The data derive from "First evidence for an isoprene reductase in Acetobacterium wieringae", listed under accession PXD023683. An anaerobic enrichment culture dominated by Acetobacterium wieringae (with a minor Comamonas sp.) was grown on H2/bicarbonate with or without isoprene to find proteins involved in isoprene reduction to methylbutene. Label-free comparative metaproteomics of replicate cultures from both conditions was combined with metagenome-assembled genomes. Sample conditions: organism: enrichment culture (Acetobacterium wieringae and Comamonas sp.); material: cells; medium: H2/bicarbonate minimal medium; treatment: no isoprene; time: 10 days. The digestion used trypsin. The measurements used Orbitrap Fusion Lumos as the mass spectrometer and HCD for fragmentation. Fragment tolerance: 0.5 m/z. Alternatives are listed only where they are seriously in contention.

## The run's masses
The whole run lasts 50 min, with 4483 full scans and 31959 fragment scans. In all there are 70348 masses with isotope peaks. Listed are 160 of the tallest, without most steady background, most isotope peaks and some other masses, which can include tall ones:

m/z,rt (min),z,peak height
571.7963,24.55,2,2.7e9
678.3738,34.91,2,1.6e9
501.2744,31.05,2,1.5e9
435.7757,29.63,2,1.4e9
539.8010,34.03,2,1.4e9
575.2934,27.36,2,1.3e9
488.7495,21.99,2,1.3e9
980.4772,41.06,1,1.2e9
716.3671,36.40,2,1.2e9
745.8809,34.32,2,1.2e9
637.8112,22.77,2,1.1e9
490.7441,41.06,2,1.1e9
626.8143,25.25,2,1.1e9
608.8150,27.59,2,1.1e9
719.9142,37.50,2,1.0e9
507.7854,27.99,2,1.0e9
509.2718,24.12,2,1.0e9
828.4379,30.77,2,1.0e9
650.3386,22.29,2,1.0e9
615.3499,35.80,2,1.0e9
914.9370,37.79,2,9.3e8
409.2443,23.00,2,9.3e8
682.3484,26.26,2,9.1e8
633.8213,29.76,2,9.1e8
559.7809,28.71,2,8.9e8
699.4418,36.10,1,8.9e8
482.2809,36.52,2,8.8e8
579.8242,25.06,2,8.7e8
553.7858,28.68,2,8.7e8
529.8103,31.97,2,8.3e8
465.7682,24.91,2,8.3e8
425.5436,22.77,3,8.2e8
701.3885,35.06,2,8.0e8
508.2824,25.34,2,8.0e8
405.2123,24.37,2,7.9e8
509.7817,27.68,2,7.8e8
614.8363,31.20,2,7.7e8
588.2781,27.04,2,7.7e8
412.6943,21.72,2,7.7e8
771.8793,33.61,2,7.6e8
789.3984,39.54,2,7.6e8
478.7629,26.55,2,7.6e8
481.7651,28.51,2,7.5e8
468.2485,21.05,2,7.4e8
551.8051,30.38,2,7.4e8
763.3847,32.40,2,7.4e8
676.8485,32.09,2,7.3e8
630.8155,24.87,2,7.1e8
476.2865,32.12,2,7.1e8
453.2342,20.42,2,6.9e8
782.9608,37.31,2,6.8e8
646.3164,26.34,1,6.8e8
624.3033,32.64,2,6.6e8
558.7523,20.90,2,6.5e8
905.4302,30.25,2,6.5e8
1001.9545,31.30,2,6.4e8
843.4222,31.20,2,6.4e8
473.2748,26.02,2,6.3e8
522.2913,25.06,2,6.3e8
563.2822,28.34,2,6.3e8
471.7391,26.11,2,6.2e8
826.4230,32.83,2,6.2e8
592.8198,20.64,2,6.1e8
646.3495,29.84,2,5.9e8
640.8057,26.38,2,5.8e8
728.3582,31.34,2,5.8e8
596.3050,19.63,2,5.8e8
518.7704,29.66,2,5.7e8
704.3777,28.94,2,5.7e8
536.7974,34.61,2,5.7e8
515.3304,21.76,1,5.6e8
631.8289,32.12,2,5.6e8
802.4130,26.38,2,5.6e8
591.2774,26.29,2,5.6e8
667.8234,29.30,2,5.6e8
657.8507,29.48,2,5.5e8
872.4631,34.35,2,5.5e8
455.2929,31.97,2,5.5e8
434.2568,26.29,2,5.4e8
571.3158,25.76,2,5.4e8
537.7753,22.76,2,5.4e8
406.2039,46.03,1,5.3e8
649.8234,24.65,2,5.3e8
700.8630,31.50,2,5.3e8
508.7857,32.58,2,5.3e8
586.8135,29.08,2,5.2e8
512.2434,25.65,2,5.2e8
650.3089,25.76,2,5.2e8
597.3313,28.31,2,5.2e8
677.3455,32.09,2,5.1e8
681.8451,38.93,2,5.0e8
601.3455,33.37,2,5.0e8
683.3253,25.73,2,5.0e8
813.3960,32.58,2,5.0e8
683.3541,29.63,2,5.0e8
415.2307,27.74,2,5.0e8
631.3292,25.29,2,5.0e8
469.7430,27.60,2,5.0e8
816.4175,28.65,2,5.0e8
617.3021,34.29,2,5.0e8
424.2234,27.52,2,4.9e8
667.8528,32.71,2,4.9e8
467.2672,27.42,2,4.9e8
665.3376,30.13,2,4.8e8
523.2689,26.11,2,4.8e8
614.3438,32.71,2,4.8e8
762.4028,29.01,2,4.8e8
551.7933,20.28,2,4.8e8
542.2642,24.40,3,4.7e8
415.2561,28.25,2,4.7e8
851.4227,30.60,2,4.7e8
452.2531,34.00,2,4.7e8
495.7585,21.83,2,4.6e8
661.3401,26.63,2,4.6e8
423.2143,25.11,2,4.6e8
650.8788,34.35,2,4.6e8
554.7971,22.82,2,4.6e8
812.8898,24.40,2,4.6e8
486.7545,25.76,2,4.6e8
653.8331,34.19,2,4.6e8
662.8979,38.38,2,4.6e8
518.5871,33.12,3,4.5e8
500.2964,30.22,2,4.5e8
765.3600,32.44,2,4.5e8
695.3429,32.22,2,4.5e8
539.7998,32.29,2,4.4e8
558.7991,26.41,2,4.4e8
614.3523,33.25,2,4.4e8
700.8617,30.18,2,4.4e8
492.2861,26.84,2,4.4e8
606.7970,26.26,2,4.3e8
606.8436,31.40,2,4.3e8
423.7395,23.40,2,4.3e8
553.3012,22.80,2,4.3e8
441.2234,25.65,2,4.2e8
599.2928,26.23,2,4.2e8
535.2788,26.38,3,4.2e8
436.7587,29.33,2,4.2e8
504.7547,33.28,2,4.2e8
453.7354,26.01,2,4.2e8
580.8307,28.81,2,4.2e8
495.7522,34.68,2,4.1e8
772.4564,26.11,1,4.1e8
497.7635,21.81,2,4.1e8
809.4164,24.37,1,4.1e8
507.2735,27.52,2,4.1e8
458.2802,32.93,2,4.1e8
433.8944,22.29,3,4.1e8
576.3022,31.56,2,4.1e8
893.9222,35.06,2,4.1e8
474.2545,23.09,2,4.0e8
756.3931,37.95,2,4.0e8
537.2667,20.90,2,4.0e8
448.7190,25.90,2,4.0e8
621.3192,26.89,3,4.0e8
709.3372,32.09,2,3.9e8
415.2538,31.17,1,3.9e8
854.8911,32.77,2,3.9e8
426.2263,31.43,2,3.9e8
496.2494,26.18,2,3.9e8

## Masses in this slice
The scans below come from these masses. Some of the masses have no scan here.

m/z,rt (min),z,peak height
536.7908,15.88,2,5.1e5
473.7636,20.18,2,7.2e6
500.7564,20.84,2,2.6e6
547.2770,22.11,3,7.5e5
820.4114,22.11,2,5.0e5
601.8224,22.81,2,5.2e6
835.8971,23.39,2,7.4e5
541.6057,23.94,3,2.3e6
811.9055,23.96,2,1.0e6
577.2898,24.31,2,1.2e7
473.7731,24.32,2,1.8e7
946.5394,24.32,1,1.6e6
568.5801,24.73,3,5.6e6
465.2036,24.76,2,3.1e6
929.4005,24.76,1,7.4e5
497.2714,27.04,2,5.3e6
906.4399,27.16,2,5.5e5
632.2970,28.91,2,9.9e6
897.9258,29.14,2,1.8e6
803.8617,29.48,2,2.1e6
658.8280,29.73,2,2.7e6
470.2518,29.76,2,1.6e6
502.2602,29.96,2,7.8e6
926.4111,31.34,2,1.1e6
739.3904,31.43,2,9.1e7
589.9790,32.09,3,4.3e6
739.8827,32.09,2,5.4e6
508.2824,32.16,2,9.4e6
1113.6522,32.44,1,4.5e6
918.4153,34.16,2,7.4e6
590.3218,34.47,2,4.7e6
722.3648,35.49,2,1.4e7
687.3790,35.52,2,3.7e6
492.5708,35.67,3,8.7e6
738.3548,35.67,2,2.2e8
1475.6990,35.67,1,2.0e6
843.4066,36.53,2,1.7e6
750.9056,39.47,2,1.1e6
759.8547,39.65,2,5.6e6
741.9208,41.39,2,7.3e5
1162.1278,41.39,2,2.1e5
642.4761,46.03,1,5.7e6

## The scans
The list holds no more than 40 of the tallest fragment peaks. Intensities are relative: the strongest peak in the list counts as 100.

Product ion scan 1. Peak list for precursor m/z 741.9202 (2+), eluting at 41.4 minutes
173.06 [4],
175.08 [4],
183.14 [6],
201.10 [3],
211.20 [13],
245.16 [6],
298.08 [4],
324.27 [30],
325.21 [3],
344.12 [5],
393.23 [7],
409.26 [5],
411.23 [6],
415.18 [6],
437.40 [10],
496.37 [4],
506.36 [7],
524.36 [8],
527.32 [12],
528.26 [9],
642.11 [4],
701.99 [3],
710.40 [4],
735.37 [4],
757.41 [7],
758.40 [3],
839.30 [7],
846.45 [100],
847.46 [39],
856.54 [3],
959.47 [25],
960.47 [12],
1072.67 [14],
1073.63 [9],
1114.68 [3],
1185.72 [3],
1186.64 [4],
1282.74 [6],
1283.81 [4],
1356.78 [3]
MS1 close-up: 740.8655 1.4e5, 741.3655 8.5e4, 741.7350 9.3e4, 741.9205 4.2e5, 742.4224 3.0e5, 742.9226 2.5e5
Ion assignments:
| m/z | ion |
|---|---|
| 173.06 | a2 |
| 175.08 | y1 |
| 183.14 | b2-H2O |
| 201.10 | b2 |
| 298.08 | b3 |
| 393.23 | b4-H2O |
| 411.23 | b4 |
| 496.37 | a5 |
| 506.36 | b5-H2O |
| 524.36 | b5 |
| 642.11 | y12(2+) |
| 846.45 | y8 |
| 847.46 | y8 isotope |
| 959.47 | y9 |
| 960.47 | y9 isotope |
| 1072.67 | y10 |
| 1073.63 | y10 isotope |
| 1185.72 | y11 |
| 1282.74 | y12 |
| 1283.81 | y12 isotope |
Sequence: SLPLLIPMSEVAGR
Assignment confidence: 0.90

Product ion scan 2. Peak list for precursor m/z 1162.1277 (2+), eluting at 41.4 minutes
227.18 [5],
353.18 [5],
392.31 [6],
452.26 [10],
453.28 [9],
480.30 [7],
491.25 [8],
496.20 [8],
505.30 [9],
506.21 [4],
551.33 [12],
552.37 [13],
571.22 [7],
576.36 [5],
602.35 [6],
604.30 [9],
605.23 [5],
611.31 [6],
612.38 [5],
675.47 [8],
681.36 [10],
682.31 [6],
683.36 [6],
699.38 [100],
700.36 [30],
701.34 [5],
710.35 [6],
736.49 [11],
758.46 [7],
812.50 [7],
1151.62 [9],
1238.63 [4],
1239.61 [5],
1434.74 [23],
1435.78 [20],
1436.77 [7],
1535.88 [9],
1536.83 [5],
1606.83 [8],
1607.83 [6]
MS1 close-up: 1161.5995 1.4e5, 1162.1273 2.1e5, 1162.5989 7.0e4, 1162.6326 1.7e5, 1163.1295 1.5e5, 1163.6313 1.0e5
Ion assignments:
| m/z | ion |
|---|---|
| 227.18 | b2 |
| 505.30 | y5 or b4 |
| 602.35 | y6 |
| 604.30 | b5 |
| 681.36 | y7-H2O |
| 699.38 | y7 |
| 700.36 | y7 isotope |
| 812.50 | y8 |
| 1151.62 | y11 |
| 1238.63 | y12 |
| 1434.74 | y14 |
| 1435.78 | y14 isotope |
| 1535.88 | y15 |
| 1536.83 | y15 isotope |
| 1606.83 | y16 |
| 1607.83 | y16 isotope |
Sequence: ILYDVLATPVSPELLPPDADGK
Assignment confidence: 0.99

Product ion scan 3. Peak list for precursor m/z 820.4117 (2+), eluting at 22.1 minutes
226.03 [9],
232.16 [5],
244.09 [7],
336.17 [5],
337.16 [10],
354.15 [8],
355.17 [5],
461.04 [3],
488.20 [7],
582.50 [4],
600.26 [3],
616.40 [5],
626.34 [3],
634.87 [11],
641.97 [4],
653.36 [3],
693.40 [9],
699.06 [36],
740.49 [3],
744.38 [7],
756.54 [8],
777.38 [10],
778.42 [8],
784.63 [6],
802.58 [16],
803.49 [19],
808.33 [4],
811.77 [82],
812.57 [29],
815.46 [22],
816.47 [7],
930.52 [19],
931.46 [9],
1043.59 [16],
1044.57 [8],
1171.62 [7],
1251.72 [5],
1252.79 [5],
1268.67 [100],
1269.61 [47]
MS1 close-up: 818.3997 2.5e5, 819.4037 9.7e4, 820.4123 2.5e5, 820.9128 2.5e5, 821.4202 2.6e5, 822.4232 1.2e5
Ion assignments:
| m/z | ion |
|---|---|
| 226.03 | b2-H2O |
| 232.16 | y2 |
| 244.09 | b2 |
| 354.15 | b3-H2O |
| 488.20 | y4 |
| 616.40 | y5 |
| 634.87 | y11(2+) |
| 693.40 | b6-NH3 |
| 699.06 | y12(2+) |
| 744.38 | y6 |
| 756.54 | y13(2+) |
| 808.33 | b7-NH3 |
| 811.77 | precursor-H2O(2+) |
| 815.46 | y7 |
| 816.47 | y7 isotope |
| 930.52 | y8 |
| 931.46 | y8 isotope |
| 1043.59 | y9 |
| 1044.57 | y9 isotope |
| 1171.62 | y10 |
| 1251.72 | y11-NH3 |
| 1268.67 | y11 |
| 1269.61 | y11 isotope |
Sequence: QDKPQLDAQQQQGR
Assignment confidence: 0.99

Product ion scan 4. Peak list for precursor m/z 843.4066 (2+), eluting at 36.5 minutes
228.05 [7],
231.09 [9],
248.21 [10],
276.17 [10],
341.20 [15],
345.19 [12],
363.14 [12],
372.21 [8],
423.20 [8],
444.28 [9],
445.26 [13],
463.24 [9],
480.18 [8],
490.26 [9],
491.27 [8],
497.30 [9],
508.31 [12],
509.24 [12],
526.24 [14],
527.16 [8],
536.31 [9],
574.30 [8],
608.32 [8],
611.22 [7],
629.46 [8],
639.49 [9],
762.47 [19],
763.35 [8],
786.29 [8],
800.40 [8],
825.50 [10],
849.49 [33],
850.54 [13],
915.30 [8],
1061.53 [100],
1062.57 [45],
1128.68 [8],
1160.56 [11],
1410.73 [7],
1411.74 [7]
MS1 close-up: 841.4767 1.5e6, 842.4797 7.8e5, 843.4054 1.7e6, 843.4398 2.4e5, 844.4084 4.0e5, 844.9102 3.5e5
Ion assignments:
| m/z | ion |
|---|---|
| 248.21 | a2 |
| 276.17 | b2 or y2 |
| 345.19 | b3-H2O |
| 363.14 | b3 |
| 423.20 | y3 |
| 508.31 | b4-H2O |
| 509.24 | b4-NH3 |
| 526.24 | b4 |
| 536.31 | y4 |
| 608.32 | b5-NH3 |
| 762.47 | y6 |
| 763.35 | y6 isotope |
| 849.49 | y7 |
| 850.54 | y7 isotope |
| 1061.53 | y9 |
| 1062.57 | y9 isotope |
| 1160.56 | y10 |
Sequence: QFSYVPDSPELFEK
Assignment confidence: 0.99

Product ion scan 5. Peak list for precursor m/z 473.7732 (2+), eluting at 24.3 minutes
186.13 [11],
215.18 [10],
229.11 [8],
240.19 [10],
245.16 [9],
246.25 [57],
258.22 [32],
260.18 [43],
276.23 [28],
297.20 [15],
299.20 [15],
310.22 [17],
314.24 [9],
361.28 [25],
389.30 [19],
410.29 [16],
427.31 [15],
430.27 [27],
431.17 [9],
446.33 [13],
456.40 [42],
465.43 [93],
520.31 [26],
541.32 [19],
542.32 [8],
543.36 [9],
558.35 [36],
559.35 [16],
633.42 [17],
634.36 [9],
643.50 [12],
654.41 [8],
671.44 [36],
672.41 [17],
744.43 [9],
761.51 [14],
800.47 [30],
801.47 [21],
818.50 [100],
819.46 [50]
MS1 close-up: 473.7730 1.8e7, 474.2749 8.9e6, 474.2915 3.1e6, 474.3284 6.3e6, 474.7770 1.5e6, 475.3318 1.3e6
Ion assignments:
| m/z | ion |
|---|---|
| 186.13 | b2 |
| 258.22 | y2-H2O |
| 276.23 | y2 |
| 297.20 | b3-NH3 |
| 314.24 | b3 |
| 389.30 | y3 |
| 410.29 | b4-NH3 |
| 427.31 | b4 |
| 520.31 | y4 |
| 541.32 | b5-NH3 |
| 542.32 | b5-NH3 isotope |
| 558.35 | b5 |
| 559.35 | b5 isotope |
| 633.42 | y5 |
| 634.36 | y5 isotope |
| 654.41 | b6-NH3 |
| 671.44 | b6 |
| 672.41 | b6 isotope |
| 744.43 | y6-NH3 |
| 761.51 | y6 |
| 800.47 | b7 |
| 818.50 | y7 |
| 819.46 | y7 isotope |
Sequence: KGQIMIEK
Assignment confidence: 0.99

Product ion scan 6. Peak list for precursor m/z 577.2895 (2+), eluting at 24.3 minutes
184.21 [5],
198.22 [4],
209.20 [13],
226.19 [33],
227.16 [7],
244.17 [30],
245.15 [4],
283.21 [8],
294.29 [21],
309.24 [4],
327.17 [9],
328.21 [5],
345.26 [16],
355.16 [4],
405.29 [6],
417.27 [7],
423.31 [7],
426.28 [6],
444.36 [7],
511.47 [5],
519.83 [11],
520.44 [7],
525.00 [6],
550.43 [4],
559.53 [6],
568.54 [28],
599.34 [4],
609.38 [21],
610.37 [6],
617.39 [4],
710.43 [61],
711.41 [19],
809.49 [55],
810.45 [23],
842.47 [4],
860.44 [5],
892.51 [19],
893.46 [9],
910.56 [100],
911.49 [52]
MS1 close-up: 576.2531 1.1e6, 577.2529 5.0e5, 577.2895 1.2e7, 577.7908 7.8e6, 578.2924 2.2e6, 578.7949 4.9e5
Ion assignments:
| m/z | ion |
|---|---|
| 226.19 | b2-H2O |
| 244.17 | b2 |
| 294.29 | y2 |
| 327.17 | b3-H2O |
| 345.26 | b3 |
| 423.31 | y3 |
| 426.28 | b4-H2O |
| 444.36 | b4 |
| 519.83 | y9(2+) |
| 568.54 | precursor-H2O(2+) |
| 609.38 | y5 |
| 610.37 | y5 isotope |
| 710.43 | y6 |
| 711.41 | y6 isotope |
| 809.49 | y7 |
| 810.45 | y7 isotope |
| 842.47 | b8-H2O |
| 860.44 | b8 |
| 892.51 | y8-H2O |
| 910.56 | y8 |
| 911.49 | y8 isotope |
Sequence: DKTVTGEEFK
Assignment confidence: 0.99

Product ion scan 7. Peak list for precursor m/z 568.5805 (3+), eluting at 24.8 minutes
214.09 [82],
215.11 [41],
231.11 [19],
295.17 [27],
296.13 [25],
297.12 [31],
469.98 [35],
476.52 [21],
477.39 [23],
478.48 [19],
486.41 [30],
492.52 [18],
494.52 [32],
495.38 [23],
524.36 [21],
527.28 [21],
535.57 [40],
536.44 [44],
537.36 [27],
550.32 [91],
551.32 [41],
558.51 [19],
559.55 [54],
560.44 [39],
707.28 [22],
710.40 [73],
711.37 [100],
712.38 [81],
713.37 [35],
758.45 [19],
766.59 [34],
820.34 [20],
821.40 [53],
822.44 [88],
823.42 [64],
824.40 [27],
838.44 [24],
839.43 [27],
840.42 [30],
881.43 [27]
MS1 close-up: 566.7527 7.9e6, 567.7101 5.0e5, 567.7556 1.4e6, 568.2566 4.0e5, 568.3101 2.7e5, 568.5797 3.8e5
Ion assignments:
| m/z | ion |
|---|---|
| 710.40 | b7 |
| 766.59 | y14(2+) |
| 881.43 | y8 |
Sequence: ATN[Deamidated]GNNHLGGDDFDQK
Assignment confidence: 0.35
Other contenders: ATNGNN[Deamidated]HLGGDDFDQK (confidence 0.05); ATNGN[Deamidated]NHLGGDDFDQK (confidence 0.05); something unlisted (confidence 0.55)
Too few site-determining ions to place the modification firmly.

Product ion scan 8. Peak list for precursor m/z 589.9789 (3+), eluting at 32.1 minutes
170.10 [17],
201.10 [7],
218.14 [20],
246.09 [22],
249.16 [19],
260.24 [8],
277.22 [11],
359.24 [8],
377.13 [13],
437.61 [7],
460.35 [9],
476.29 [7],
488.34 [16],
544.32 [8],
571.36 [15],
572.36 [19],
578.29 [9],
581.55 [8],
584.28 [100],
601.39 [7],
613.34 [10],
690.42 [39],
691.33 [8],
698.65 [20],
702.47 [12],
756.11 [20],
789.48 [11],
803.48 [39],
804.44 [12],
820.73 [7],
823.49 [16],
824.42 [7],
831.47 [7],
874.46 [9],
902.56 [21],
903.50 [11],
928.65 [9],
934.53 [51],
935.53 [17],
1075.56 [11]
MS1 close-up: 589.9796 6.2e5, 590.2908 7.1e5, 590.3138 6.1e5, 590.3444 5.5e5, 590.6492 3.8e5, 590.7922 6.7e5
Ion assignments:
| m/z | ion |
|---|---|
| 359.24 | y3 |
| 488.34 | y4 |
| 601.39 | y5 |
| 613.34 | b5-NH3 |
| 698.65 | y12(2+) |
| 702.47 | y6 |
| 756.11 | y13(2+) |
| 820.73 | y14(2+) |
| 831.47 | y7 |
| 928.65 | y8 |
Sequence: QEDTRPLPETIEAIR
Assignment confidence: 0.99

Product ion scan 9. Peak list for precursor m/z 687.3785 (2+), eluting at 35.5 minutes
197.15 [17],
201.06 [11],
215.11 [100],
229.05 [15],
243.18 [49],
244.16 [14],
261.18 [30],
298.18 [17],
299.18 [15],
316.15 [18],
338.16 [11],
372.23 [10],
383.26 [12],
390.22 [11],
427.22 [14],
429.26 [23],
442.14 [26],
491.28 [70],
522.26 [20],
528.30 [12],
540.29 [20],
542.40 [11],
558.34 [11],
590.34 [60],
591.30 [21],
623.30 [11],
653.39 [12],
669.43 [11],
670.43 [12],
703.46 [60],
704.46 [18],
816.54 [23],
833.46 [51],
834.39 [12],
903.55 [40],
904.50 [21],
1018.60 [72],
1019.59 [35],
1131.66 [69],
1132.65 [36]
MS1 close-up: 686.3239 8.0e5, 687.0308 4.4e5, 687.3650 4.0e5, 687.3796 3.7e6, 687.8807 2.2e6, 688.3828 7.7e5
Ion assignments:
| m/z | ion |
|---|---|
| 215.11 | a2 |
| 243.18 | b2 |
| 261.18 | y2 |
| 338.16 | b3-H2O |
| 372.23 | y3-H2O |
| 390.22 | y3 |
| 491.28 | y4 |
| 540.29 | b5-H2O |
| 558.34 | b5 |
| 590.34 | y5 |
| 591.30 | y5 isotope |
| 653.39 | b6-H2O |
| 703.46 | y6 |
| 704.46 | y6 isotope |
| 816.54 | y7 |
| 903.55 | y8 |
| 904.50 | y8 isotope |
| 1018.60 | y9 |
| 1019.59 | y9 isotope |
| 1131.66 | y10 |
| 1132.65 | y10 isotope |
Sequence: EIIDSLIVTENK
Assignment confidence: 0.99

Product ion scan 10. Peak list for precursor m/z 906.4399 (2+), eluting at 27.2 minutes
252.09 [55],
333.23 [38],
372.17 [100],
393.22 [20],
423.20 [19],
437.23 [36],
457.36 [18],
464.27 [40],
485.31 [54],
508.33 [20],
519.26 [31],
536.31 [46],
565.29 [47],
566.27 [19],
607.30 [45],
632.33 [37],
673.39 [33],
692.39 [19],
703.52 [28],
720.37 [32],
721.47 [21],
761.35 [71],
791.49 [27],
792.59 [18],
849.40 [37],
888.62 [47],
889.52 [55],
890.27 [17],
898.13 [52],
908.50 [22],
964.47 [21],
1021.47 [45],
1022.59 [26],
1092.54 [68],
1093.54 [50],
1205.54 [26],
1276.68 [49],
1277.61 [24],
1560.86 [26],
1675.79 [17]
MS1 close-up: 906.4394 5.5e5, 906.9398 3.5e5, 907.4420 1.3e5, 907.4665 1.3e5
Ion assignments:
| m/z | ion |
|---|---|
| 252.09 | b2 |
| 333.23 | y3 |
| 437.23 | b4 |
| 464.27 | y4 |
| 508.33 | a5 |
| 519.26 | b5-NH3 |
| 536.31 | b5 |
| 565.29 | y5 |
| 566.27 | y5 isotope |
| 607.30 | b6 |
| 692.39 | a7 |
| 703.52 | b7-NH3 |
| 720.37 | b7 |
| 791.49 | b8 |
| 849.40 | y8 |
| 964.47 | y9 |
| 1021.47 | y10 |
| 1022.59 | y10 isotope |
| 1092.54 | y11 |
| 1093.54 | y11 isotope |
| 1205.54 | y12 |
| 1276.68 | y13 |
| 1277.61 | y13 isotope |
| 1560.86 | y16 |
Sequence: HNGQVAIAGDGQVTMGEK
Assignment confidence: 0.99

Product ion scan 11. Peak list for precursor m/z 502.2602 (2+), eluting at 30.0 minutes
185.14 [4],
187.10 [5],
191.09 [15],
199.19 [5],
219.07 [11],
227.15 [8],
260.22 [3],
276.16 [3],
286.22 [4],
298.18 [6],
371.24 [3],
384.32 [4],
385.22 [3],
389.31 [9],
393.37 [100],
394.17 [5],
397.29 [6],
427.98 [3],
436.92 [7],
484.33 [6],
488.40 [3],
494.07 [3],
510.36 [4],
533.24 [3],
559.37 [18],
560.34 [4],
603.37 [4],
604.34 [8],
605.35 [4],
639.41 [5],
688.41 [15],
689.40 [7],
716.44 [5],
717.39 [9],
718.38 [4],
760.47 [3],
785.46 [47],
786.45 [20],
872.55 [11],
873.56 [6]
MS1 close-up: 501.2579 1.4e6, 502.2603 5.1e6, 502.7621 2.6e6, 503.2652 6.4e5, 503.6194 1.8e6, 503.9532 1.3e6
Ion assignments:
| m/z | ion |
|---|---|
| 191.09 | a2 |
| 219.07 | b2 |
| 276.16 | y2 |
| 298.18 | b3-H2O |
| 371.24 | y3-H2O |
| 389.31 | y3 |
| 393.37 | y7(2+) |
| 436.92 | y8(2+) |
| 488.40 | y4 |
| 559.37 | y5 |
| 560.34 | y5 isotope |
| 688.41 | y6 |
| 689.40 | y6 isotope |
| 785.46 | y7 |
| 786.45 | y7 isotope |
| 872.55 | y8 |
| 873.56 | y8 isotope |
Sequence: MSPEAVLEK
Assignment confidence: 0.99

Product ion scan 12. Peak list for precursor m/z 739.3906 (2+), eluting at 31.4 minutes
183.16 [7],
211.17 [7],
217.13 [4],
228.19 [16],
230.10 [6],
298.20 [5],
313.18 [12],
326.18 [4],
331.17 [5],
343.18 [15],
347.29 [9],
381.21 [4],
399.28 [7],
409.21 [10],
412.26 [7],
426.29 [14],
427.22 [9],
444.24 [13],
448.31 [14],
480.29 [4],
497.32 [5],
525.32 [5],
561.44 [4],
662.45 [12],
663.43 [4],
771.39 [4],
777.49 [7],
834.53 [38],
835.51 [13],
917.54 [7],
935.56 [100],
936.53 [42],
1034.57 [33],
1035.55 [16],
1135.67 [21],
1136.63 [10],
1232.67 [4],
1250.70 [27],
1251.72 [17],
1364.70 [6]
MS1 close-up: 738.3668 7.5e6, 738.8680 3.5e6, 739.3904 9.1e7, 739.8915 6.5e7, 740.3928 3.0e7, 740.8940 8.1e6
Ion assignments:
| m/z | ion |
|---|---|
| 211.17 | b2-NH3 |
| 228.19 | b2 |
| 326.18 | b3-NH3 |
| 343.18 | b3 |
| 347.29 | y3 |
| 426.29 | b4-H2O |
| 444.24 | b4 |
| 448.31 | y4 |
| 525.32 | b5-H2O |
| 561.44 | y5 |
| 662.45 | y6 |
| 663.43 | y6 isotope |
| 777.49 | y7 |
| 834.53 | y8 |
| 835.51 | y8 isotope |
| 935.56 | y9 |
| 936.53 | y9 isotope |
| 1034.57 | y10 |
| 1035.55 | y10 isotope |
| 1135.67 | y11 |
| 1136.63 | y11 isotope |
| 1232.67 | y12-H2O |
| 1250.70 | y12 |
| 1251.72 | y12 isotope |
| 1364.70 | y13 |
Sequence: LNDTVTGDTLTSIK
Assignment confidence: 0.99

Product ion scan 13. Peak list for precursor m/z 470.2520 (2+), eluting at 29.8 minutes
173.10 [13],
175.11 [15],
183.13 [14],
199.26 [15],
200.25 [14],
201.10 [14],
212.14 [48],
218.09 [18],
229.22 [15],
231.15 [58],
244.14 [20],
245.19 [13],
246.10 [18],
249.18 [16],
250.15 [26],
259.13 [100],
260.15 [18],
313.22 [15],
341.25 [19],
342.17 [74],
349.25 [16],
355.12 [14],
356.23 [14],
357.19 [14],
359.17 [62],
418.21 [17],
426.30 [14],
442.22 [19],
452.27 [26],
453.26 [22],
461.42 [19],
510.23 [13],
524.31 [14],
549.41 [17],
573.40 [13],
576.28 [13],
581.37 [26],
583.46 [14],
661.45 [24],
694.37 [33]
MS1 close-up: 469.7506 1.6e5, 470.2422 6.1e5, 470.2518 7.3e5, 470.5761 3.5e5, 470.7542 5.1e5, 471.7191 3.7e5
Ion assignments:
| m/z | ion |
|---|---|
| 218.09 | y2 or a2 |
| 246.10 | b2 |
| 342.17 | b3-NH3 |
| 359.17 | b3 |
| 418.21 | y4 |
| 461.42 | precursor-H2O(2+) |
| 581.37 | y5 |
| 694.37 | y6 |
Sequence: MNIYTVAK
Assignment confidence: 0.70
Other contenders: something unlisted (confidence 0.30)

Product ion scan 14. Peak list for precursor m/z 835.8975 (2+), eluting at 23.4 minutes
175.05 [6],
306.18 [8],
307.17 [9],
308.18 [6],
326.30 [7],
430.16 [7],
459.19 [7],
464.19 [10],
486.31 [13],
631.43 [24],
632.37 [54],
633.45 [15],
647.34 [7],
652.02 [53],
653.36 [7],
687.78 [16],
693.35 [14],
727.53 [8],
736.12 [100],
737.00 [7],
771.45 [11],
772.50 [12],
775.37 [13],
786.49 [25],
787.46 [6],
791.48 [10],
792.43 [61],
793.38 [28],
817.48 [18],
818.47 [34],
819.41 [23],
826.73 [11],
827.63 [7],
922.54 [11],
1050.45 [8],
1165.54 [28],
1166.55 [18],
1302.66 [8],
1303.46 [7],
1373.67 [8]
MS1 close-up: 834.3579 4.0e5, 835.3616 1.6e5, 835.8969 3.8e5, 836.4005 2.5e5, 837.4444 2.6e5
Ion assignments:
| m/z | ion |
|---|---|
| 175.05 | y1 |
| 459.19 | y4 |
| 647.34 | b12-H2O(2+) |
| 652.02 | y11(2+) |
| 687.78 | y12(2+) |
| 693.35 | y6 |
| 736.12 | y13(2+) |
| 786.49 | y14(2+) |
| 791.48 | y7-NH3 |
| 826.73 | precursor-H2O(2+) |
| 922.54 | y8 |
| 1050.45 | y9 |
| 1165.54 | y10 |
| 1166.55 | y10 isotope |
| 1302.66 | y11 |
| 1303.46 | y11 isotope |
| 1373.67 | y12 |
Sequence: VTPAHDQNDYAVGQR
Assignment confidence: 0.99

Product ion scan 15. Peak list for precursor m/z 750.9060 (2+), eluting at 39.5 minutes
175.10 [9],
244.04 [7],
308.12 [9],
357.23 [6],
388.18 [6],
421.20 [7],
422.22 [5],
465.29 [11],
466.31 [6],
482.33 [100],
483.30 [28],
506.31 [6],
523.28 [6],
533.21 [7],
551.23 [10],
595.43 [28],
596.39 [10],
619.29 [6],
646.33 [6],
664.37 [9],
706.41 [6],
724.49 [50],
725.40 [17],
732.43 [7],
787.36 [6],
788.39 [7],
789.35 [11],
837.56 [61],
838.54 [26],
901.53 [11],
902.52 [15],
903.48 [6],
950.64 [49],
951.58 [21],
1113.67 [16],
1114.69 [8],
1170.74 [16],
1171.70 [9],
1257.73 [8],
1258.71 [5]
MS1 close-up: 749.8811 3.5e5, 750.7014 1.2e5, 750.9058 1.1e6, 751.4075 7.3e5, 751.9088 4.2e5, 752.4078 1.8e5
Ion assignments:
| m/z | ion |
|---|---|
| 175.10 | y1 |
| 244.04 | b3 |
| 388.18 | b5 |
| 465.29 | y4-NH3 |
| 482.33 | y4 |
| 483.30 | y4 isotope |
| 523.28 | a6 |
| 533.21 | b6-H2O |
| 551.23 | b6 |
| 595.43 | y5 |
| 596.39 | y5 isotope |
| 646.33 | b7-H2O |
| 664.37 | b7 |
| 706.41 | y6-H2O |
| 724.49 | y6 |
| 725.40 | y6 isotope |
| 837.56 | y7 |
| 838.54 | y7 isotope |
| 950.64 | y8 |
| 951.58 | y8 isotope |
| 1113.67 | y9 |
| 1114.69 | y9 isotope |
| 1170.74 | y10 |
| 1171.70 | y10 isotope |
| 1257.73 | y11 |
| 1258.71 | y11 isotope |
Sequence: GADSGYLLEIPPLR
Assignment confidence: 0.99

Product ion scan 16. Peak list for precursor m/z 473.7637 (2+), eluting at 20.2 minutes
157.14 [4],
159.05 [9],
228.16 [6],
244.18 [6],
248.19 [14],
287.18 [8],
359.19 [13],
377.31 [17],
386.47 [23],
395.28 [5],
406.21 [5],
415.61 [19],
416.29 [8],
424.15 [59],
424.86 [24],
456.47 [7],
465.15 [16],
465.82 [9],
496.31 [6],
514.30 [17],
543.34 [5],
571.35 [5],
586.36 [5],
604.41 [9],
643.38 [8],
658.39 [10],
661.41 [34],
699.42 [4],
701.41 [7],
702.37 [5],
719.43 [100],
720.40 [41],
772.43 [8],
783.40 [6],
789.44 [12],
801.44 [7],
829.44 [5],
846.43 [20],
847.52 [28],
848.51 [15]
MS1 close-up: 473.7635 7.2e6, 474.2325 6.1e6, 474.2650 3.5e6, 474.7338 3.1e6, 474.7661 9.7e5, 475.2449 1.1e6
Ion assignments: -
Sequence: no reliable match

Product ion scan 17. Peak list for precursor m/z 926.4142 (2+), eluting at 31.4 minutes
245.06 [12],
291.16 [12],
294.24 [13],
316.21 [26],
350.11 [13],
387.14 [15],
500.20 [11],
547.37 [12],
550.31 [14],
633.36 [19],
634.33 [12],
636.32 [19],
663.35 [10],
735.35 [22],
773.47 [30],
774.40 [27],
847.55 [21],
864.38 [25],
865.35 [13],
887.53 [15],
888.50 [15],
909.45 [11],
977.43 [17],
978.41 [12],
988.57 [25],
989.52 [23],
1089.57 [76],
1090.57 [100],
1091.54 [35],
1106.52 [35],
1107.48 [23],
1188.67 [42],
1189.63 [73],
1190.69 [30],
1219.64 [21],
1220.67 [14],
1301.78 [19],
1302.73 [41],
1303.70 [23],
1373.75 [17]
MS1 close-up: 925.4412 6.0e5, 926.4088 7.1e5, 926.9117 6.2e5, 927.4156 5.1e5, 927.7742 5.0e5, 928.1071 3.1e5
Ion assignments:
| m/z | ion |
|---|---|
| 291.16 | y3 |
| 633.36 | b5 |
| 636.32 | y6 |
| 735.35 | y7 |
| 864.38 | y8 |
| 865.35 | y8 isotope |
| 977.43 | y9 |
| 978.41 | y9 isotope |
| 988.57 | b8 |
| 1089.57 | a9 or y10-NH3 |
| 1106.52 | y10 |
| 1107.48 | y10 isotope |
| 1188.67 | a10 |
| 1219.64 | y11 |
| 1220.67 | y11 isotope |
Sequence: LEDQM[Oxidation]IEIEVDDDGSK
Assignment confidence: 0.90

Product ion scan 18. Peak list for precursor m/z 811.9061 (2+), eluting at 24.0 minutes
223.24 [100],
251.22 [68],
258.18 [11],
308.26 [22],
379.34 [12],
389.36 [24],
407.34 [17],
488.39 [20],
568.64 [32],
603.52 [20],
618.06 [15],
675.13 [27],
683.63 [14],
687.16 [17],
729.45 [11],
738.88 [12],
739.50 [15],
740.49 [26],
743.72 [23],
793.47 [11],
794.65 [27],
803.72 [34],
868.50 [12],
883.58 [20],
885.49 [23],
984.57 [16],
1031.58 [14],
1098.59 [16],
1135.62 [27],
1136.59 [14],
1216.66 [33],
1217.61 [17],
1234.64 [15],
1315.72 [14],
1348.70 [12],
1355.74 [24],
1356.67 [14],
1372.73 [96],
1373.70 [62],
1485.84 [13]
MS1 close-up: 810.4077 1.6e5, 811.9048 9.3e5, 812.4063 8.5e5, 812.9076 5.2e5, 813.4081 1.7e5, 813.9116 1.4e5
Ion assignments:
| m/z | ion |
|---|---|
| 223.24 | a2 |
| 251.22 | b2 |
| 258.18 | y2-NH3 |
| 308.26 | b3 |
| 379.34 | a4 |
| 389.36 | b4-H2O or y3 |
| 407.34 | b4 |
| 488.39 | y4 |
| 568.64 | b10(2+) |
| 603.52 | y5 |
| 618.06 | b11(2+) |
| 675.13 | b12(2+) |
| 687.16 | y12(2+) |
| 740.49 | y6 |
| 743.72 | y13(2+) |
| 868.50 | y7 |
| 883.58 | b8 |
| 1031.58 | y8 |
| 1135.62 | b10 |
| 1136.59 | b10 isotope |
| 1216.66 | y10 |
| 1217.61 | y10 isotope |
| 1234.64 | b11 |
| 1315.72 | y11 |
| 1348.70 | b12 |
| 1355.74 | y12-NH3 |
| 1356.67 | y12-NH3 isotope |
| 1372.73 | y12 |
| 1373.70 | y12 isotope |
| 1485.84 | y13 |
Sequence: HIGVGQYQHDVNQK
Assignment confidence: 0.99

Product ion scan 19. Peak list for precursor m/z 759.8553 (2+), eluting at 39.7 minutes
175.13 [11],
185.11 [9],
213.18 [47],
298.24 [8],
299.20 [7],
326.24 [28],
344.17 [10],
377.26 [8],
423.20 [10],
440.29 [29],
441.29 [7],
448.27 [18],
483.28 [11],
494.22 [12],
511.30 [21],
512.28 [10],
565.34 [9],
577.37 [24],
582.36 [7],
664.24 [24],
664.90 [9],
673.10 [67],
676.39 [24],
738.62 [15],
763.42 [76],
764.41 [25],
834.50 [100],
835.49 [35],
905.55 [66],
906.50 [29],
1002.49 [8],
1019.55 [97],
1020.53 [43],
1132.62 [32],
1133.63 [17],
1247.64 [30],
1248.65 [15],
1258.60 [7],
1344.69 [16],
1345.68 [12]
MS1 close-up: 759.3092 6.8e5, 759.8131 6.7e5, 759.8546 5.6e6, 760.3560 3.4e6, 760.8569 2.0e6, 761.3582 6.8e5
Ion assignments:
| m/z | ion |
|---|---|
| 175.13 | b1 or y1 |
| 377.26 | y3 |
| 448.27 | y4 |
| 483.28 | b4-NH3 |
| 577.37 | y5 |
| 673.10 | y13(2+) |
| 676.39 | y6 |
| 763.42 | y7 |
| 764.41 | y7 isotope |
| 834.50 | y8 |
| 835.49 | y8 isotope |
| 905.55 | y9 |
| 906.50 | y9 isotope |
| 1002.49 | y10-NH3 |
| 1019.55 | y10 |
| 1020.53 | y10 isotope |
| 1132.62 | y11 |
| 1133.63 | y11 isotope |
| 1247.64 | y12 |
| 1248.65 | y12 isotope |
| 1344.69 | y13 |
| 1345.68 | y13 isotope |
Sequence: [Carbamyl]-MPDLNAASVEAAMR
Assignment confidence: 0.85
Other contenders: something unlisted (confidence 0.15)

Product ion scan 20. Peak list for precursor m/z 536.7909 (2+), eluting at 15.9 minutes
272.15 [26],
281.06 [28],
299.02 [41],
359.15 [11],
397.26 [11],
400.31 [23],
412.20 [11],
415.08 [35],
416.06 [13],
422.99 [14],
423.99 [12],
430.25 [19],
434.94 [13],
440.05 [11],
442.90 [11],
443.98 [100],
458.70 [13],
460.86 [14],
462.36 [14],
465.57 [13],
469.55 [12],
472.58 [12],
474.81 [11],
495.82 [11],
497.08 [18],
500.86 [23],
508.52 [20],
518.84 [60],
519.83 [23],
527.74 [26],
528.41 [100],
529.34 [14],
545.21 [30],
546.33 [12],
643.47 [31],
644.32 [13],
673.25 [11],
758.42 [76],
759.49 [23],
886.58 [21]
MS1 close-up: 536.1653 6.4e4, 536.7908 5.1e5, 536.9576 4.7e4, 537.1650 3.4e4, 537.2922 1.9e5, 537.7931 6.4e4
Ion assignments:
| m/z | ion |
|---|---|
| 272.15 | y2 |
| 400.31 | y3 |
| 412.20 | b4-H2O |
| 430.25 | b4 |
| 443.98 | y7(2+) |
| 508.52 | y8(2+) |
| 527.74 | precursor-H2O(2+) |
| 528.41 | y4 |
| 529.34 | y4 isotope |
| 545.21 | b5 |
| 546.33 | b5 isotope |
| 643.47 | y5 |
| 644.32 | y5 isotope |
| 673.25 | b6 |
| 758.42 | y6 |
| 759.49 | y6 isotope |
| 886.58 | y7 |
Sequence: GEKDDKKPR
Assignment confidence: 0.99

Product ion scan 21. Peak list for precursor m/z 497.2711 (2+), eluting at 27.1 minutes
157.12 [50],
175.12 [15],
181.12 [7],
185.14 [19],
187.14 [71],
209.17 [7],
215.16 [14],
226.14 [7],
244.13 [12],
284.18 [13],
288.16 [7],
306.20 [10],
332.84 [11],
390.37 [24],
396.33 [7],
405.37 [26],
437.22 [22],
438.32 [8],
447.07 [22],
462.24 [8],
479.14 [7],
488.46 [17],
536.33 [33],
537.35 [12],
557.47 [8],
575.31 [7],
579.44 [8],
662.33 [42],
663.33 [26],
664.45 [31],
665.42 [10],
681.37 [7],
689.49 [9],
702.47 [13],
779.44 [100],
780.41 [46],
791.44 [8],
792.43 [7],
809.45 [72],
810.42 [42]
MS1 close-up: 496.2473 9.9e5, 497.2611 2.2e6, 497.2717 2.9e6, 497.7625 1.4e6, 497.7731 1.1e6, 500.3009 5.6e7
Ion assignments:
| m/z | ion |
|---|---|
| 157.12 | y1-H2O |
| 175.12 | y1 |
| 187.14 | a2 |
| 215.16 | b2 |
| 332.84 | y5(2+) |
| 390.37 | y6(2+) |
| 437.22 | y3 |
| 438.32 | y3 isotope |
| 447.07 | y7(2+) |
| 488.46 | precursor-H2O(2+) |
| 536.33 | y4 |
| 537.35 | y4 isotope |
| 557.47 | b5 |
| 664.45 | y5 |
| 665.42 | y5 isotope |
| 779.44 | y6 |
| 780.41 | y6 isotope |
| 791.44 | a7 |
Sequence: TIDKVFDR
Assignment confidence: 0.95

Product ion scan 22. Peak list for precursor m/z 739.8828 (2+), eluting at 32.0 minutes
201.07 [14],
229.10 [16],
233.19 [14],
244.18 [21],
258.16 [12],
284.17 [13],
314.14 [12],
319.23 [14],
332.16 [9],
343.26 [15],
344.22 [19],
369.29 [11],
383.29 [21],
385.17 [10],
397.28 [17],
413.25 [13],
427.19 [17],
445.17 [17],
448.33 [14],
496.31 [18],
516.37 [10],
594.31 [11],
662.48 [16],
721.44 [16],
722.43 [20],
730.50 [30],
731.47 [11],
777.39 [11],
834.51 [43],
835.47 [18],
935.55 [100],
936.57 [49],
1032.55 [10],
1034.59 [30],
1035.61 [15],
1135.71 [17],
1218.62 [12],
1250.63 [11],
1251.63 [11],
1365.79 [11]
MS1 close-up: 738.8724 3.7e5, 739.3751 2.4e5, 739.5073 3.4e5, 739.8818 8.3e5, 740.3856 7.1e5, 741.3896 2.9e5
Relative to scan 12, the neutral mass is about 0.98 Da heavier. Shared peaks include scan 12's y4, y6, y7, y8, y9, y10, y11 and y12.
Ion assignments:
| m/z | ion |
|---|---|
| 201.07 | a2 |
| 229.10 | b2 |
| 344.22 | b3 |
| 427.19 | b4-H2O |
| 445.17 | b4 |
| 448.33 | y4 |
| 516.37 | a5 |
| 662.48 | y6 |
| 777.39 | y7 |
| 834.51 | y8 |
| 835.47 | y8 isotope |
| 935.55 | y9 |
| 936.57 | y9 isotope |
| 1034.59 | y10 |
| 1035.61 | y10 isotope |
| 1135.71 | y11 |
| 1250.63 | y12 |
| 1251.63 | y12 isotope |
| 1365.79 | y13 |
Sequence: LN[Deamidated]DTVTGDTLTSIK
Assignment confidence: 0.98

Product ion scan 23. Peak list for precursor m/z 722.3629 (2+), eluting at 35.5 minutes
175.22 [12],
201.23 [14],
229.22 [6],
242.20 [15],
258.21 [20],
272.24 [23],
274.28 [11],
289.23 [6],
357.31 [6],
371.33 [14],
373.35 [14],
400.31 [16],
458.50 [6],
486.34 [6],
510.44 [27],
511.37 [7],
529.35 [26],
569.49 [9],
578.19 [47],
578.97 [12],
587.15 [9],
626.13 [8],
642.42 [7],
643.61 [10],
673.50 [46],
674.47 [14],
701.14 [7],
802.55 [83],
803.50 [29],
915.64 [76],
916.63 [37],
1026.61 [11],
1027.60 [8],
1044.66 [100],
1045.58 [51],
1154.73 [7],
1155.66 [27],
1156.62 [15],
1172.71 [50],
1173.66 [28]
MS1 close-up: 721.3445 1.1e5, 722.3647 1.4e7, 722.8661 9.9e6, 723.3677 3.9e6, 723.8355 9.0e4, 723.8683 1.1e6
Ion assignments:
| m/z | ion |
|---|---|
| 175.22 | y1 |
| 272.24 | b2 |
| 274.28 | y2 |
| 373.35 | y3 |
| 400.31 | b3 |
| 458.50 | y7(2+) |
| 510.44 | y4 |
| 529.35 | b4 |
| 587.15 | y9(2+) |
| 642.42 | b5 |
| 643.61 | y10(2+) |
| 673.50 | y5 |
| 674.47 | y5 isotope |
| 802.55 | y6 |
| 803.50 | y6 isotope |
| 915.64 | y7 |
| 916.63 | y7 isotope |
| 1026.61 | y8-H2O |
| 1044.66 | y8 |
| 1045.58 | y8 isotope |
| 1154.73 | y9-H2O |
| 1155.66 | y9-NH3 |
| 1156.62 | y9-NH3 isotope |
| 1172.71 | y9 |
| 1173.66 | y9 isotope |
Sequence: [Carbamyl]-DIQEIEYHVVR
Assignment confidence: 0.80
Other contenders: something unlisted (confidence 0.20)

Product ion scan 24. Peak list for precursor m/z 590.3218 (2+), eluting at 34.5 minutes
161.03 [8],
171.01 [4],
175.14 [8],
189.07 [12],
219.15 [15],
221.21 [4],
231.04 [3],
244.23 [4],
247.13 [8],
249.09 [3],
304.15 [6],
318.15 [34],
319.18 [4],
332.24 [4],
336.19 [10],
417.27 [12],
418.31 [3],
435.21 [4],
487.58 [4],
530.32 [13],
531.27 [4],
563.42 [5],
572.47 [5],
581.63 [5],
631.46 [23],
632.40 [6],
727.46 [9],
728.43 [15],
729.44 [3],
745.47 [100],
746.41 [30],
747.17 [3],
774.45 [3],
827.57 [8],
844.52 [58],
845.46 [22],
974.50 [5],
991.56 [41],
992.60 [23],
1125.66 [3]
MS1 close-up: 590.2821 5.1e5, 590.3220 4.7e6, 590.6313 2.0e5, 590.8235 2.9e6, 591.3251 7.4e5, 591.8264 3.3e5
Ion assignments:
| m/z | ion |
|---|---|
| 161.03 | a2 |
| 171.01 | b2-H2O |
| 175.14 | y1 |
| 189.07 | b2 |
| 304.15 | y2 |
| 318.15 | b3-H2O |
| 336.19 | b3 |
| 417.27 | y3 or b4-H2O |
| 435.21 | b4 |
| 530.32 | y4 |
| 631.46 | y5 |
| 727.46 | y6-H2O |
| 728.43 | y6-NH3 |
| 729.44 | y6-NH3 isotope |
| 745.47 | y6 |
| 746.41 | y6 isotope |
| 827.57 | y7-NH3 |
| 844.52 | y7 |
| 845.46 | y7 isotope |
| 974.50 | y8-NH3 |
| 991.56 | y8 |
| 992.60 | y8 isotope |
Sequence: STFVNTLIER
Assignment confidence: 0.99

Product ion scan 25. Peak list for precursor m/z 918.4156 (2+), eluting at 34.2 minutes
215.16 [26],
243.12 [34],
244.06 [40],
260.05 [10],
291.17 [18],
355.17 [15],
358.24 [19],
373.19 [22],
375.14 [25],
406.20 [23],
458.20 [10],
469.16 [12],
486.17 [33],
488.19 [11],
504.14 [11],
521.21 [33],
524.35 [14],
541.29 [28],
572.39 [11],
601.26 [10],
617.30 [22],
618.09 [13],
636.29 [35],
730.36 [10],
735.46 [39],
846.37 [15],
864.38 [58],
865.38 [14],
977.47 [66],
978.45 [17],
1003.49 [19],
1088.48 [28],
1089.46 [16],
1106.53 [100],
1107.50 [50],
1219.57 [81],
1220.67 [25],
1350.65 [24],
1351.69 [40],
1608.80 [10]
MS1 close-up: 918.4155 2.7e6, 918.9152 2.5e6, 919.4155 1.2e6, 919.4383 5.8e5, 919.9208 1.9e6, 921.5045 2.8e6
Compared with scan 17, this peptide measures about 16.00 Da lighter. The peaks in common include that scan's y3, y6, y7, y8, y9, y10 and y11. Shifted by that mass: that scan's b5 to 617.30.
Ion assignments:
| m/z | ion |
|---|---|
| 215.16 | a2 |
| 243.12 | b2 |
| 291.17 | y3 |
| 358.24 | b3 |
| 406.20 | y4 |
| 458.20 | a4 |
| 469.16 | b4-NH3 |
| 486.17 | b4 |
| 504.14 | y5-NH3 |
| 521.21 | y5 |
| 601.26 | y11-H2O(2+) |
| 617.30 | b5 |
| 636.29 | y6 |
| 730.36 | b6 |
| 735.46 | y7 |
| 846.37 | y8-H2O |
| 864.38 | y8 |
| 865.38 | y8 isotope |
| 977.47 | y9 |
| 978.45 | y9 isotope |
| 1088.48 | y10-H2O |
| 1106.53 | y10 |
| 1107.50 | y10 isotope |
| 1219.57 | y11 |
| 1220.67 | y11 isotope |
| 1350.65 | y12 |
Sequence: LEDQMIEIEVDDDGSK
Assignment confidence: 0.99

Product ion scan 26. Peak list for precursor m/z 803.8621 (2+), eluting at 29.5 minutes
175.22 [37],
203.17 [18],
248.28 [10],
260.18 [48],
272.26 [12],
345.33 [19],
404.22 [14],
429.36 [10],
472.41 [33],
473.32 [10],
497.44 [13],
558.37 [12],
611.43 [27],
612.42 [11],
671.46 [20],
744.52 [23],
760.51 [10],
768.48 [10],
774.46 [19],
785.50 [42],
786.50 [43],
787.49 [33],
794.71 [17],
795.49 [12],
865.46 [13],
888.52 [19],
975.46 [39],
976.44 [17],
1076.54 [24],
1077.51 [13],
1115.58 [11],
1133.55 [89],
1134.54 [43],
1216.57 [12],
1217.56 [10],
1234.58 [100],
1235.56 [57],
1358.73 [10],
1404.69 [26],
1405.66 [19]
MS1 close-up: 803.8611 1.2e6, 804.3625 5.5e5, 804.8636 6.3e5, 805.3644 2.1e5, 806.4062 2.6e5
Ion assignments:
| m/z | ion |
|---|---|
| 175.22 | y1 |
| 203.17 | b2 |
| 260.18 | b3 |
| 345.33 | a4 |
| 558.37 | y10-H2O(2+) |
| 611.43 | y5 |
| 612.42 | y5 isotope |
| 768.48 | y14(2+) |
| 774.46 | y6 |
| 794.71 | precursor-H2O(2+) |
| 888.52 | y7 |
| 975.46 | y8 |
| 976.44 | y8 isotope |
| 1076.54 | y9 |
| 1077.51 | y9 isotope |
| 1115.58 | y10-H2O |
| 1133.55 | y10 |
| 1134.54 | y10 isotope |
| 1216.57 | y11-H2O |
| 1234.58 | y11 |
| 1235.56 | y11 isotope |
| 1404.69 | y13 |
| 1405.66 | y13 isotope |
Sequence: AMGLTGTSNYGSYER
Assignment confidence: 0.99

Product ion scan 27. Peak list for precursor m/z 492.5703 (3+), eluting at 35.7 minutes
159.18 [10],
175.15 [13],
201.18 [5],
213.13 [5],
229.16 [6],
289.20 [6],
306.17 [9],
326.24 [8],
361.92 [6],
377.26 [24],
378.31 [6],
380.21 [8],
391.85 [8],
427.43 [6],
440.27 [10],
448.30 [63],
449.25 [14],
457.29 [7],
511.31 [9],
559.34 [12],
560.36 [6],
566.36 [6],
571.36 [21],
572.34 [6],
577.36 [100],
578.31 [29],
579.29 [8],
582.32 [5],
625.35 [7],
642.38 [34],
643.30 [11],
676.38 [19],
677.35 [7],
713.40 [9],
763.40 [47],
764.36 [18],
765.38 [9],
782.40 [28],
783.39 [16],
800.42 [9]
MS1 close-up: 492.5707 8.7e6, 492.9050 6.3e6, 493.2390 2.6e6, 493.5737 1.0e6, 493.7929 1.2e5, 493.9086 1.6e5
Against scan 19, the neutral mass is about 43.01 Da lighter. Recurring here: scan 19's y3, y4, y5, y6 and y7.
Ion assignments:
| m/z | ion |
|---|---|
| 175.15 | y1 |
| 201.18 | a2 |
| 229.16 | b2 |
| 306.17 | y2 |
| 326.24 | b3-H2O |
| 377.26 | y3 |
| 378.31 | y3 isotope |
| 391.85 | b8-H2O(2+) |
| 448.30 | y4 |
| 449.25 | y4 isotope |
| 457.29 | b4 |
| 559.34 | y5-H2O |
| 571.36 | b5 |
| 572.34 | b5 isotope |
| 577.36 | y5 |
| 578.31 | y5 isotope |
| 625.35 | b6-NH3 |
| 642.38 | b6 |
| 643.30 | b6 isotope |
| 676.38 | y6 |
| 677.35 | y6 isotope |
| 713.40 | b7 |
| 763.40 | y7 |
| 764.36 | y7 isotope |
| 782.40 | b8-H2O |
| 783.39 | b8-H2O isotope |
| 800.42 | b8 |
Sequence: MPDLNAASVEAAMR
Assignment confidence: 0.99

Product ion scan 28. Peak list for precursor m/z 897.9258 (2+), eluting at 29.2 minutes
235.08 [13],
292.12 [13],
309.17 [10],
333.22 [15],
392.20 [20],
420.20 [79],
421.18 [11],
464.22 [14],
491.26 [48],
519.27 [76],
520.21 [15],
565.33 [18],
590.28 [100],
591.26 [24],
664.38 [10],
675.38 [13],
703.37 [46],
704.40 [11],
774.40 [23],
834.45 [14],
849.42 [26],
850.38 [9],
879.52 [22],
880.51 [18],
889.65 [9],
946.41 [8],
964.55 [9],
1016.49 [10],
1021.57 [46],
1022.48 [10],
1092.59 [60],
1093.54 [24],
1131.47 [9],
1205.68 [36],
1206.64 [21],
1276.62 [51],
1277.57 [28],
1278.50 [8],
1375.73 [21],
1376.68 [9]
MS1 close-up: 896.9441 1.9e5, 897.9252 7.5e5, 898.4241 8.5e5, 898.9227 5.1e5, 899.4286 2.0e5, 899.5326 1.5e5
Against scan 10, this peptide measures about 17.03 Da lighter. The peaks in common include that scan's y4, y5, y8, y9, y10, y11, y12 and y13. Moved by the same mass: that scan's b2 to 235.08, b4 to 420.20, b5 to 519.27, b6 to 590.28, b7 to 703.37.
Ion assignments:
| m/z | ion |
|---|---|
| 235.08 | b2 |
| 292.12 | b3 |
| 333.22 | y3 |
| 392.20 | a4 |
| 420.20 | b4 |
| 421.18 | b4 isotope |
| 464.22 | y4 |
| 491.26 | a5 |
| 519.27 | b5 |
| 520.21 | b5 isotope |
| 565.33 | y5 |
| 590.28 | b6 |
| 591.26 | b6 isotope |
| 664.38 | y6 |
| 675.38 | a7 |
| 703.37 | b7 |
| 704.40 | b7 isotope |
| 774.40 | b8 |
| 849.42 | y8 |
| 850.38 | y8 isotope |
| 946.41 | b10 |
| 964.55 | y9 |
| 1021.57 | y10 |
| 1022.48 | y10 isotope |
| 1092.59 | y11 |
| 1093.54 | y11 isotope |
| 1131.47 | b12 |
| 1205.68 | y12 |
| 1206.64 | y12 isotope |
| 1276.62 | y13 |
| 1277.57 | y13 isotope |
| 1375.73 | y14 |
| 1376.68 | y14 isotope |
Sequence: HN[Ammonia-loss]GQVAIAGDGQVTMGEK
Assignment confidence: 0.70
Other contenders: something unlisted (confidence 0.30)

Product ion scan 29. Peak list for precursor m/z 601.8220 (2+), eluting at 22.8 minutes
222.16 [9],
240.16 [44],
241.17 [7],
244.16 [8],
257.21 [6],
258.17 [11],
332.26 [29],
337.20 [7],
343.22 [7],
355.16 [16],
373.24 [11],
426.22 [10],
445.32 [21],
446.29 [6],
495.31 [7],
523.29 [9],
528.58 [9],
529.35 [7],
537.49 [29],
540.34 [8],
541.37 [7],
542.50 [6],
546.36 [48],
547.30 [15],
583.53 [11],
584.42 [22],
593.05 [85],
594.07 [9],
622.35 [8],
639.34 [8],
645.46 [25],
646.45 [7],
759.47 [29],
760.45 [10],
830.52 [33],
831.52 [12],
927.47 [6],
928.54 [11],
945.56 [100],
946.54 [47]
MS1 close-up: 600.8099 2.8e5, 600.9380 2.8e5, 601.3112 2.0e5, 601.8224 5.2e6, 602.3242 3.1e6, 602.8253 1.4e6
Ion assignments:
| m/z | ion |
|---|---|
| 240.16 | b2-H2O |
| 257.21 | y2-H2O |
| 258.17 | b2 |
| 332.26 | y3 |
| 355.16 | b3-H2O |
| 373.24 | b3 |
| 426.22 | b4-H2O |
| 445.32 | y4 |
| 446.29 | y4 isotope |
| 537.49 | y10(2+) |
| 540.34 | b5-H2O |
| 546.36 | y5 |
| 547.30 | y5 isotope |
| 593.05 | precursor-H2O(2+) |
| 639.34 | b6-H2O |
| 645.46 | y6 |
| 646.45 | y6 isotope |
| 759.47 | y7 |
| 760.45 | y7 isotope |
| 830.52 | y8 |
| 831.52 | y8 isotope |
| 927.47 | y9-H2O |
| 928.54 | b9 |
| 945.56 | y9 |
| 946.54 | y9 isotope |
Sequence: EKDANVTLGQK
Assignment confidence: 0.99

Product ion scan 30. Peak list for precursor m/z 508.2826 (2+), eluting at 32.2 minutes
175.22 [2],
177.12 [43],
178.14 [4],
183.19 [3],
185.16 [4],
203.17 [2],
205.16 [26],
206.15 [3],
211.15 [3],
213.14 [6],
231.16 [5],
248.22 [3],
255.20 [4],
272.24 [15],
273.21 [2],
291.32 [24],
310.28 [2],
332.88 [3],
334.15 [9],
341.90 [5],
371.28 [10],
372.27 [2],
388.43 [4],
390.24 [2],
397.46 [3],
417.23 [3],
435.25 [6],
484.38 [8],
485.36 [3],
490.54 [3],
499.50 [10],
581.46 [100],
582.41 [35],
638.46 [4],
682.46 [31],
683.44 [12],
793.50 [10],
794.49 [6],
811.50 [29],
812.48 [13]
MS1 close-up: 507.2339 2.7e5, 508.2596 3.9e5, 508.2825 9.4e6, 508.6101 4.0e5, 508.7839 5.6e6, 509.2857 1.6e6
Ion assignments:
| m/z | ion |
|---|---|
| 175.22 | y1 |
| 177.12 | a2 |
| 205.16 | b2 |
| 255.20 | y2-NH3 |
| 272.24 | y2 |
| 291.32 | y5(2+) |
| 334.15 | b3 |
| 341.90 | y6(2+) |
| 371.28 | y3 |
| 372.27 | y3 isotope |
| 417.23 | b4-H2O |
| 435.25 | b4 |
| 484.38 | y4 |
| 485.36 | y4 isotope |
| 499.50 | precursor-H2O(2+) |
| 581.46 | y5 |
| 582.41 | y5 isotope |
| 682.46 | y6 |
| 683.44 | y6 isotope |
| 793.50 | y7-H2O |
| 811.50 | y7 |
| 812.48 | y7 isotope |
Sequence: GFETPIVPR
Assignment confidence: 0.99

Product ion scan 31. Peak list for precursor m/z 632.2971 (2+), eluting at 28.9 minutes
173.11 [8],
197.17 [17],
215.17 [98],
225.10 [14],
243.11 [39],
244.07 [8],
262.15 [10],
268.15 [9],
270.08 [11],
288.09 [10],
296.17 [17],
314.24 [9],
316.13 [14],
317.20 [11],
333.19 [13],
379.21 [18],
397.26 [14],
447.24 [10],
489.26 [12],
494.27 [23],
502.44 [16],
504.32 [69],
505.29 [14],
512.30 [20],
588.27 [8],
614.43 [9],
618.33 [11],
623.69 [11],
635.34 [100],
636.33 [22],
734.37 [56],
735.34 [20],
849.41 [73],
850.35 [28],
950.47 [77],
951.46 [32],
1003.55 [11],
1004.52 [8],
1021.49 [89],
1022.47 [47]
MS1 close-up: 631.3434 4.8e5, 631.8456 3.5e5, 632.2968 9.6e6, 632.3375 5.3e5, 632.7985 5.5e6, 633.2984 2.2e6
Ion assignments:
| m/z | ion |
|---|---|
| 215.17 | a2 |
| 225.10 | b2-H2O |
| 243.11 | b2 |
| 262.15 | y2 |
| 296.17 | b3-H2O |
| 314.24 | b3 |
| 316.13 | y3-NH3 |
| 333.19 | y3 |
| 397.26 | b4-H2O |
| 447.24 | y4 |
| 504.32 | y5 |
| 505.29 | y5 isotope |
| 512.30 | b5-H2O |
| 618.33 | y6-NH3 |
| 635.34 | y6 |
| 636.33 | y6 isotope |
| 734.37 | y7 |
| 735.34 | y7 isotope |
| 849.41 | y8 |
| 850.35 | y8 isotope |
| 950.47 | y9 |
| 951.46 | y9 isotope |
| 1003.55 | y10-H2O |
| 1021.49 | y10 |
| 1022.47 | y10 isotope |
Sequence: ELATDVMGNADK
Assignment confidence: 0.99

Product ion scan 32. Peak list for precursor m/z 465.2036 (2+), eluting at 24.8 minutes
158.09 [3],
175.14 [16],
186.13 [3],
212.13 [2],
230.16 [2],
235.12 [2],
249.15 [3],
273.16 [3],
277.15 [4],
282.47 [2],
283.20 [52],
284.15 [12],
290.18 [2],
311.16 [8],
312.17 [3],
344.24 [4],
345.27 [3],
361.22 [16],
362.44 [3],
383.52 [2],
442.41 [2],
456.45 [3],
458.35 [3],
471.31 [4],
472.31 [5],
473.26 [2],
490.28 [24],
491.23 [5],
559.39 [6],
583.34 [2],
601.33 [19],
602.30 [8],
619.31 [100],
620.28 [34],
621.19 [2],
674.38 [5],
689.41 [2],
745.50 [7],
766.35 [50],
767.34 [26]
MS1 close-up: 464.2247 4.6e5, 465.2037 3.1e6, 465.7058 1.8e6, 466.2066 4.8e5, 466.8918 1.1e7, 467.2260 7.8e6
Ion assignments:
| m/z | ion |
|---|---|
| 158.09 | y1-NH3 |
| 175.14 | y1 |
| 273.16 | y2-NH3 |
| 283.20 | a2 |
| 290.18 | y2 |
| 311.16 | b2 |
| 344.24 | y3-NH3 |
| 361.22 | y3 |
| 472.31 | y4-H2O |
| 490.28 | y4 |
| 491.23 | y4 isotope |
| 601.33 | y5-H2O |
| 619.31 | y5 |
| 620.28 | y5 isotope |
| 766.35 | y6 |
| 767.34 | y6 isotope |
Sequence: YFEEADR
Assignment confidence: 0.99

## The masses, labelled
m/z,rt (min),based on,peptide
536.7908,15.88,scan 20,GEKDDKKPR
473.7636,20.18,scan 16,not assigned
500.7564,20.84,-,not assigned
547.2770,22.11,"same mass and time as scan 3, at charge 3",QDKPQLDAQQQQGR
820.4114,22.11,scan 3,QDKPQLDAQQQQGR
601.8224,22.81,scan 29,EKDANVTLGQK
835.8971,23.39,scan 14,VTPAHDQNDYAVGQR
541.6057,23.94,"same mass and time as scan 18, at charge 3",HIGVGQYQHDVNQK
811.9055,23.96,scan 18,HIGVGQYQHDVNQK
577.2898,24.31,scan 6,DKTVTGEEFK
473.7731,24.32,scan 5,KGQIMIEK
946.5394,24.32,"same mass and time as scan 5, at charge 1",KGQIMIEK
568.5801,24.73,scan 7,ATN[Deamidated]GNNHLGGDDFDQK (only a guess)
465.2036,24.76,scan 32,YFEEADR
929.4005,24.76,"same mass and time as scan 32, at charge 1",YFEEADR
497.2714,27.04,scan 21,TIDKVFDR
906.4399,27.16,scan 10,HNGQVAIAGDGQVTMGEK
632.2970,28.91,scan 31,ELATDVMGNADK
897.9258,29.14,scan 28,HN[Ammonia-loss]GQVAIAGDGQVTMGEK (uncertain)
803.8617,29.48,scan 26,AMGLTGTSNYGSYER
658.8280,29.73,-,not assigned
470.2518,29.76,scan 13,MNIYTVAK (uncertain)
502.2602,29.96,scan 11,MSPEAVLEK
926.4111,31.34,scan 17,LEDQM[Oxidation]IEIEVDDDGSK
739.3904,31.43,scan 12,LNDTVTGDTLTSIK
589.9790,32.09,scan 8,QEDTRPLPETIEAIR
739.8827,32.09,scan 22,LN[Deamidated]DTVTGDTLTSIK
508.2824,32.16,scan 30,GFETPIVPR
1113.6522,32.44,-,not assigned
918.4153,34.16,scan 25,LEDQMIEIEVDDDGSK
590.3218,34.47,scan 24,STFVNTLIER
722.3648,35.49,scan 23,[Carbamyl]-DIQEIEYHVVR (uncertain)
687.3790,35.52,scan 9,EIIDSLIVTENK
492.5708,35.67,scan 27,MPDLNAASVEAAMR
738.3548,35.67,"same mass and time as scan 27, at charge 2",MPDLNAASVEAAMR
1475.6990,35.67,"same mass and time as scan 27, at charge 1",MPDLNAASVEAAMR
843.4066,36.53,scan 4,QFSYVPDSPELFEK
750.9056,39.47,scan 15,GADSGYLLEIPPLR
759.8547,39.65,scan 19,[Carbamyl]-MPDLNAASVEAAMR
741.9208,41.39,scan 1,SLPLLIPMSEVAGR
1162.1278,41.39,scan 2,ILYDVLATPVSPELLPPDADGK
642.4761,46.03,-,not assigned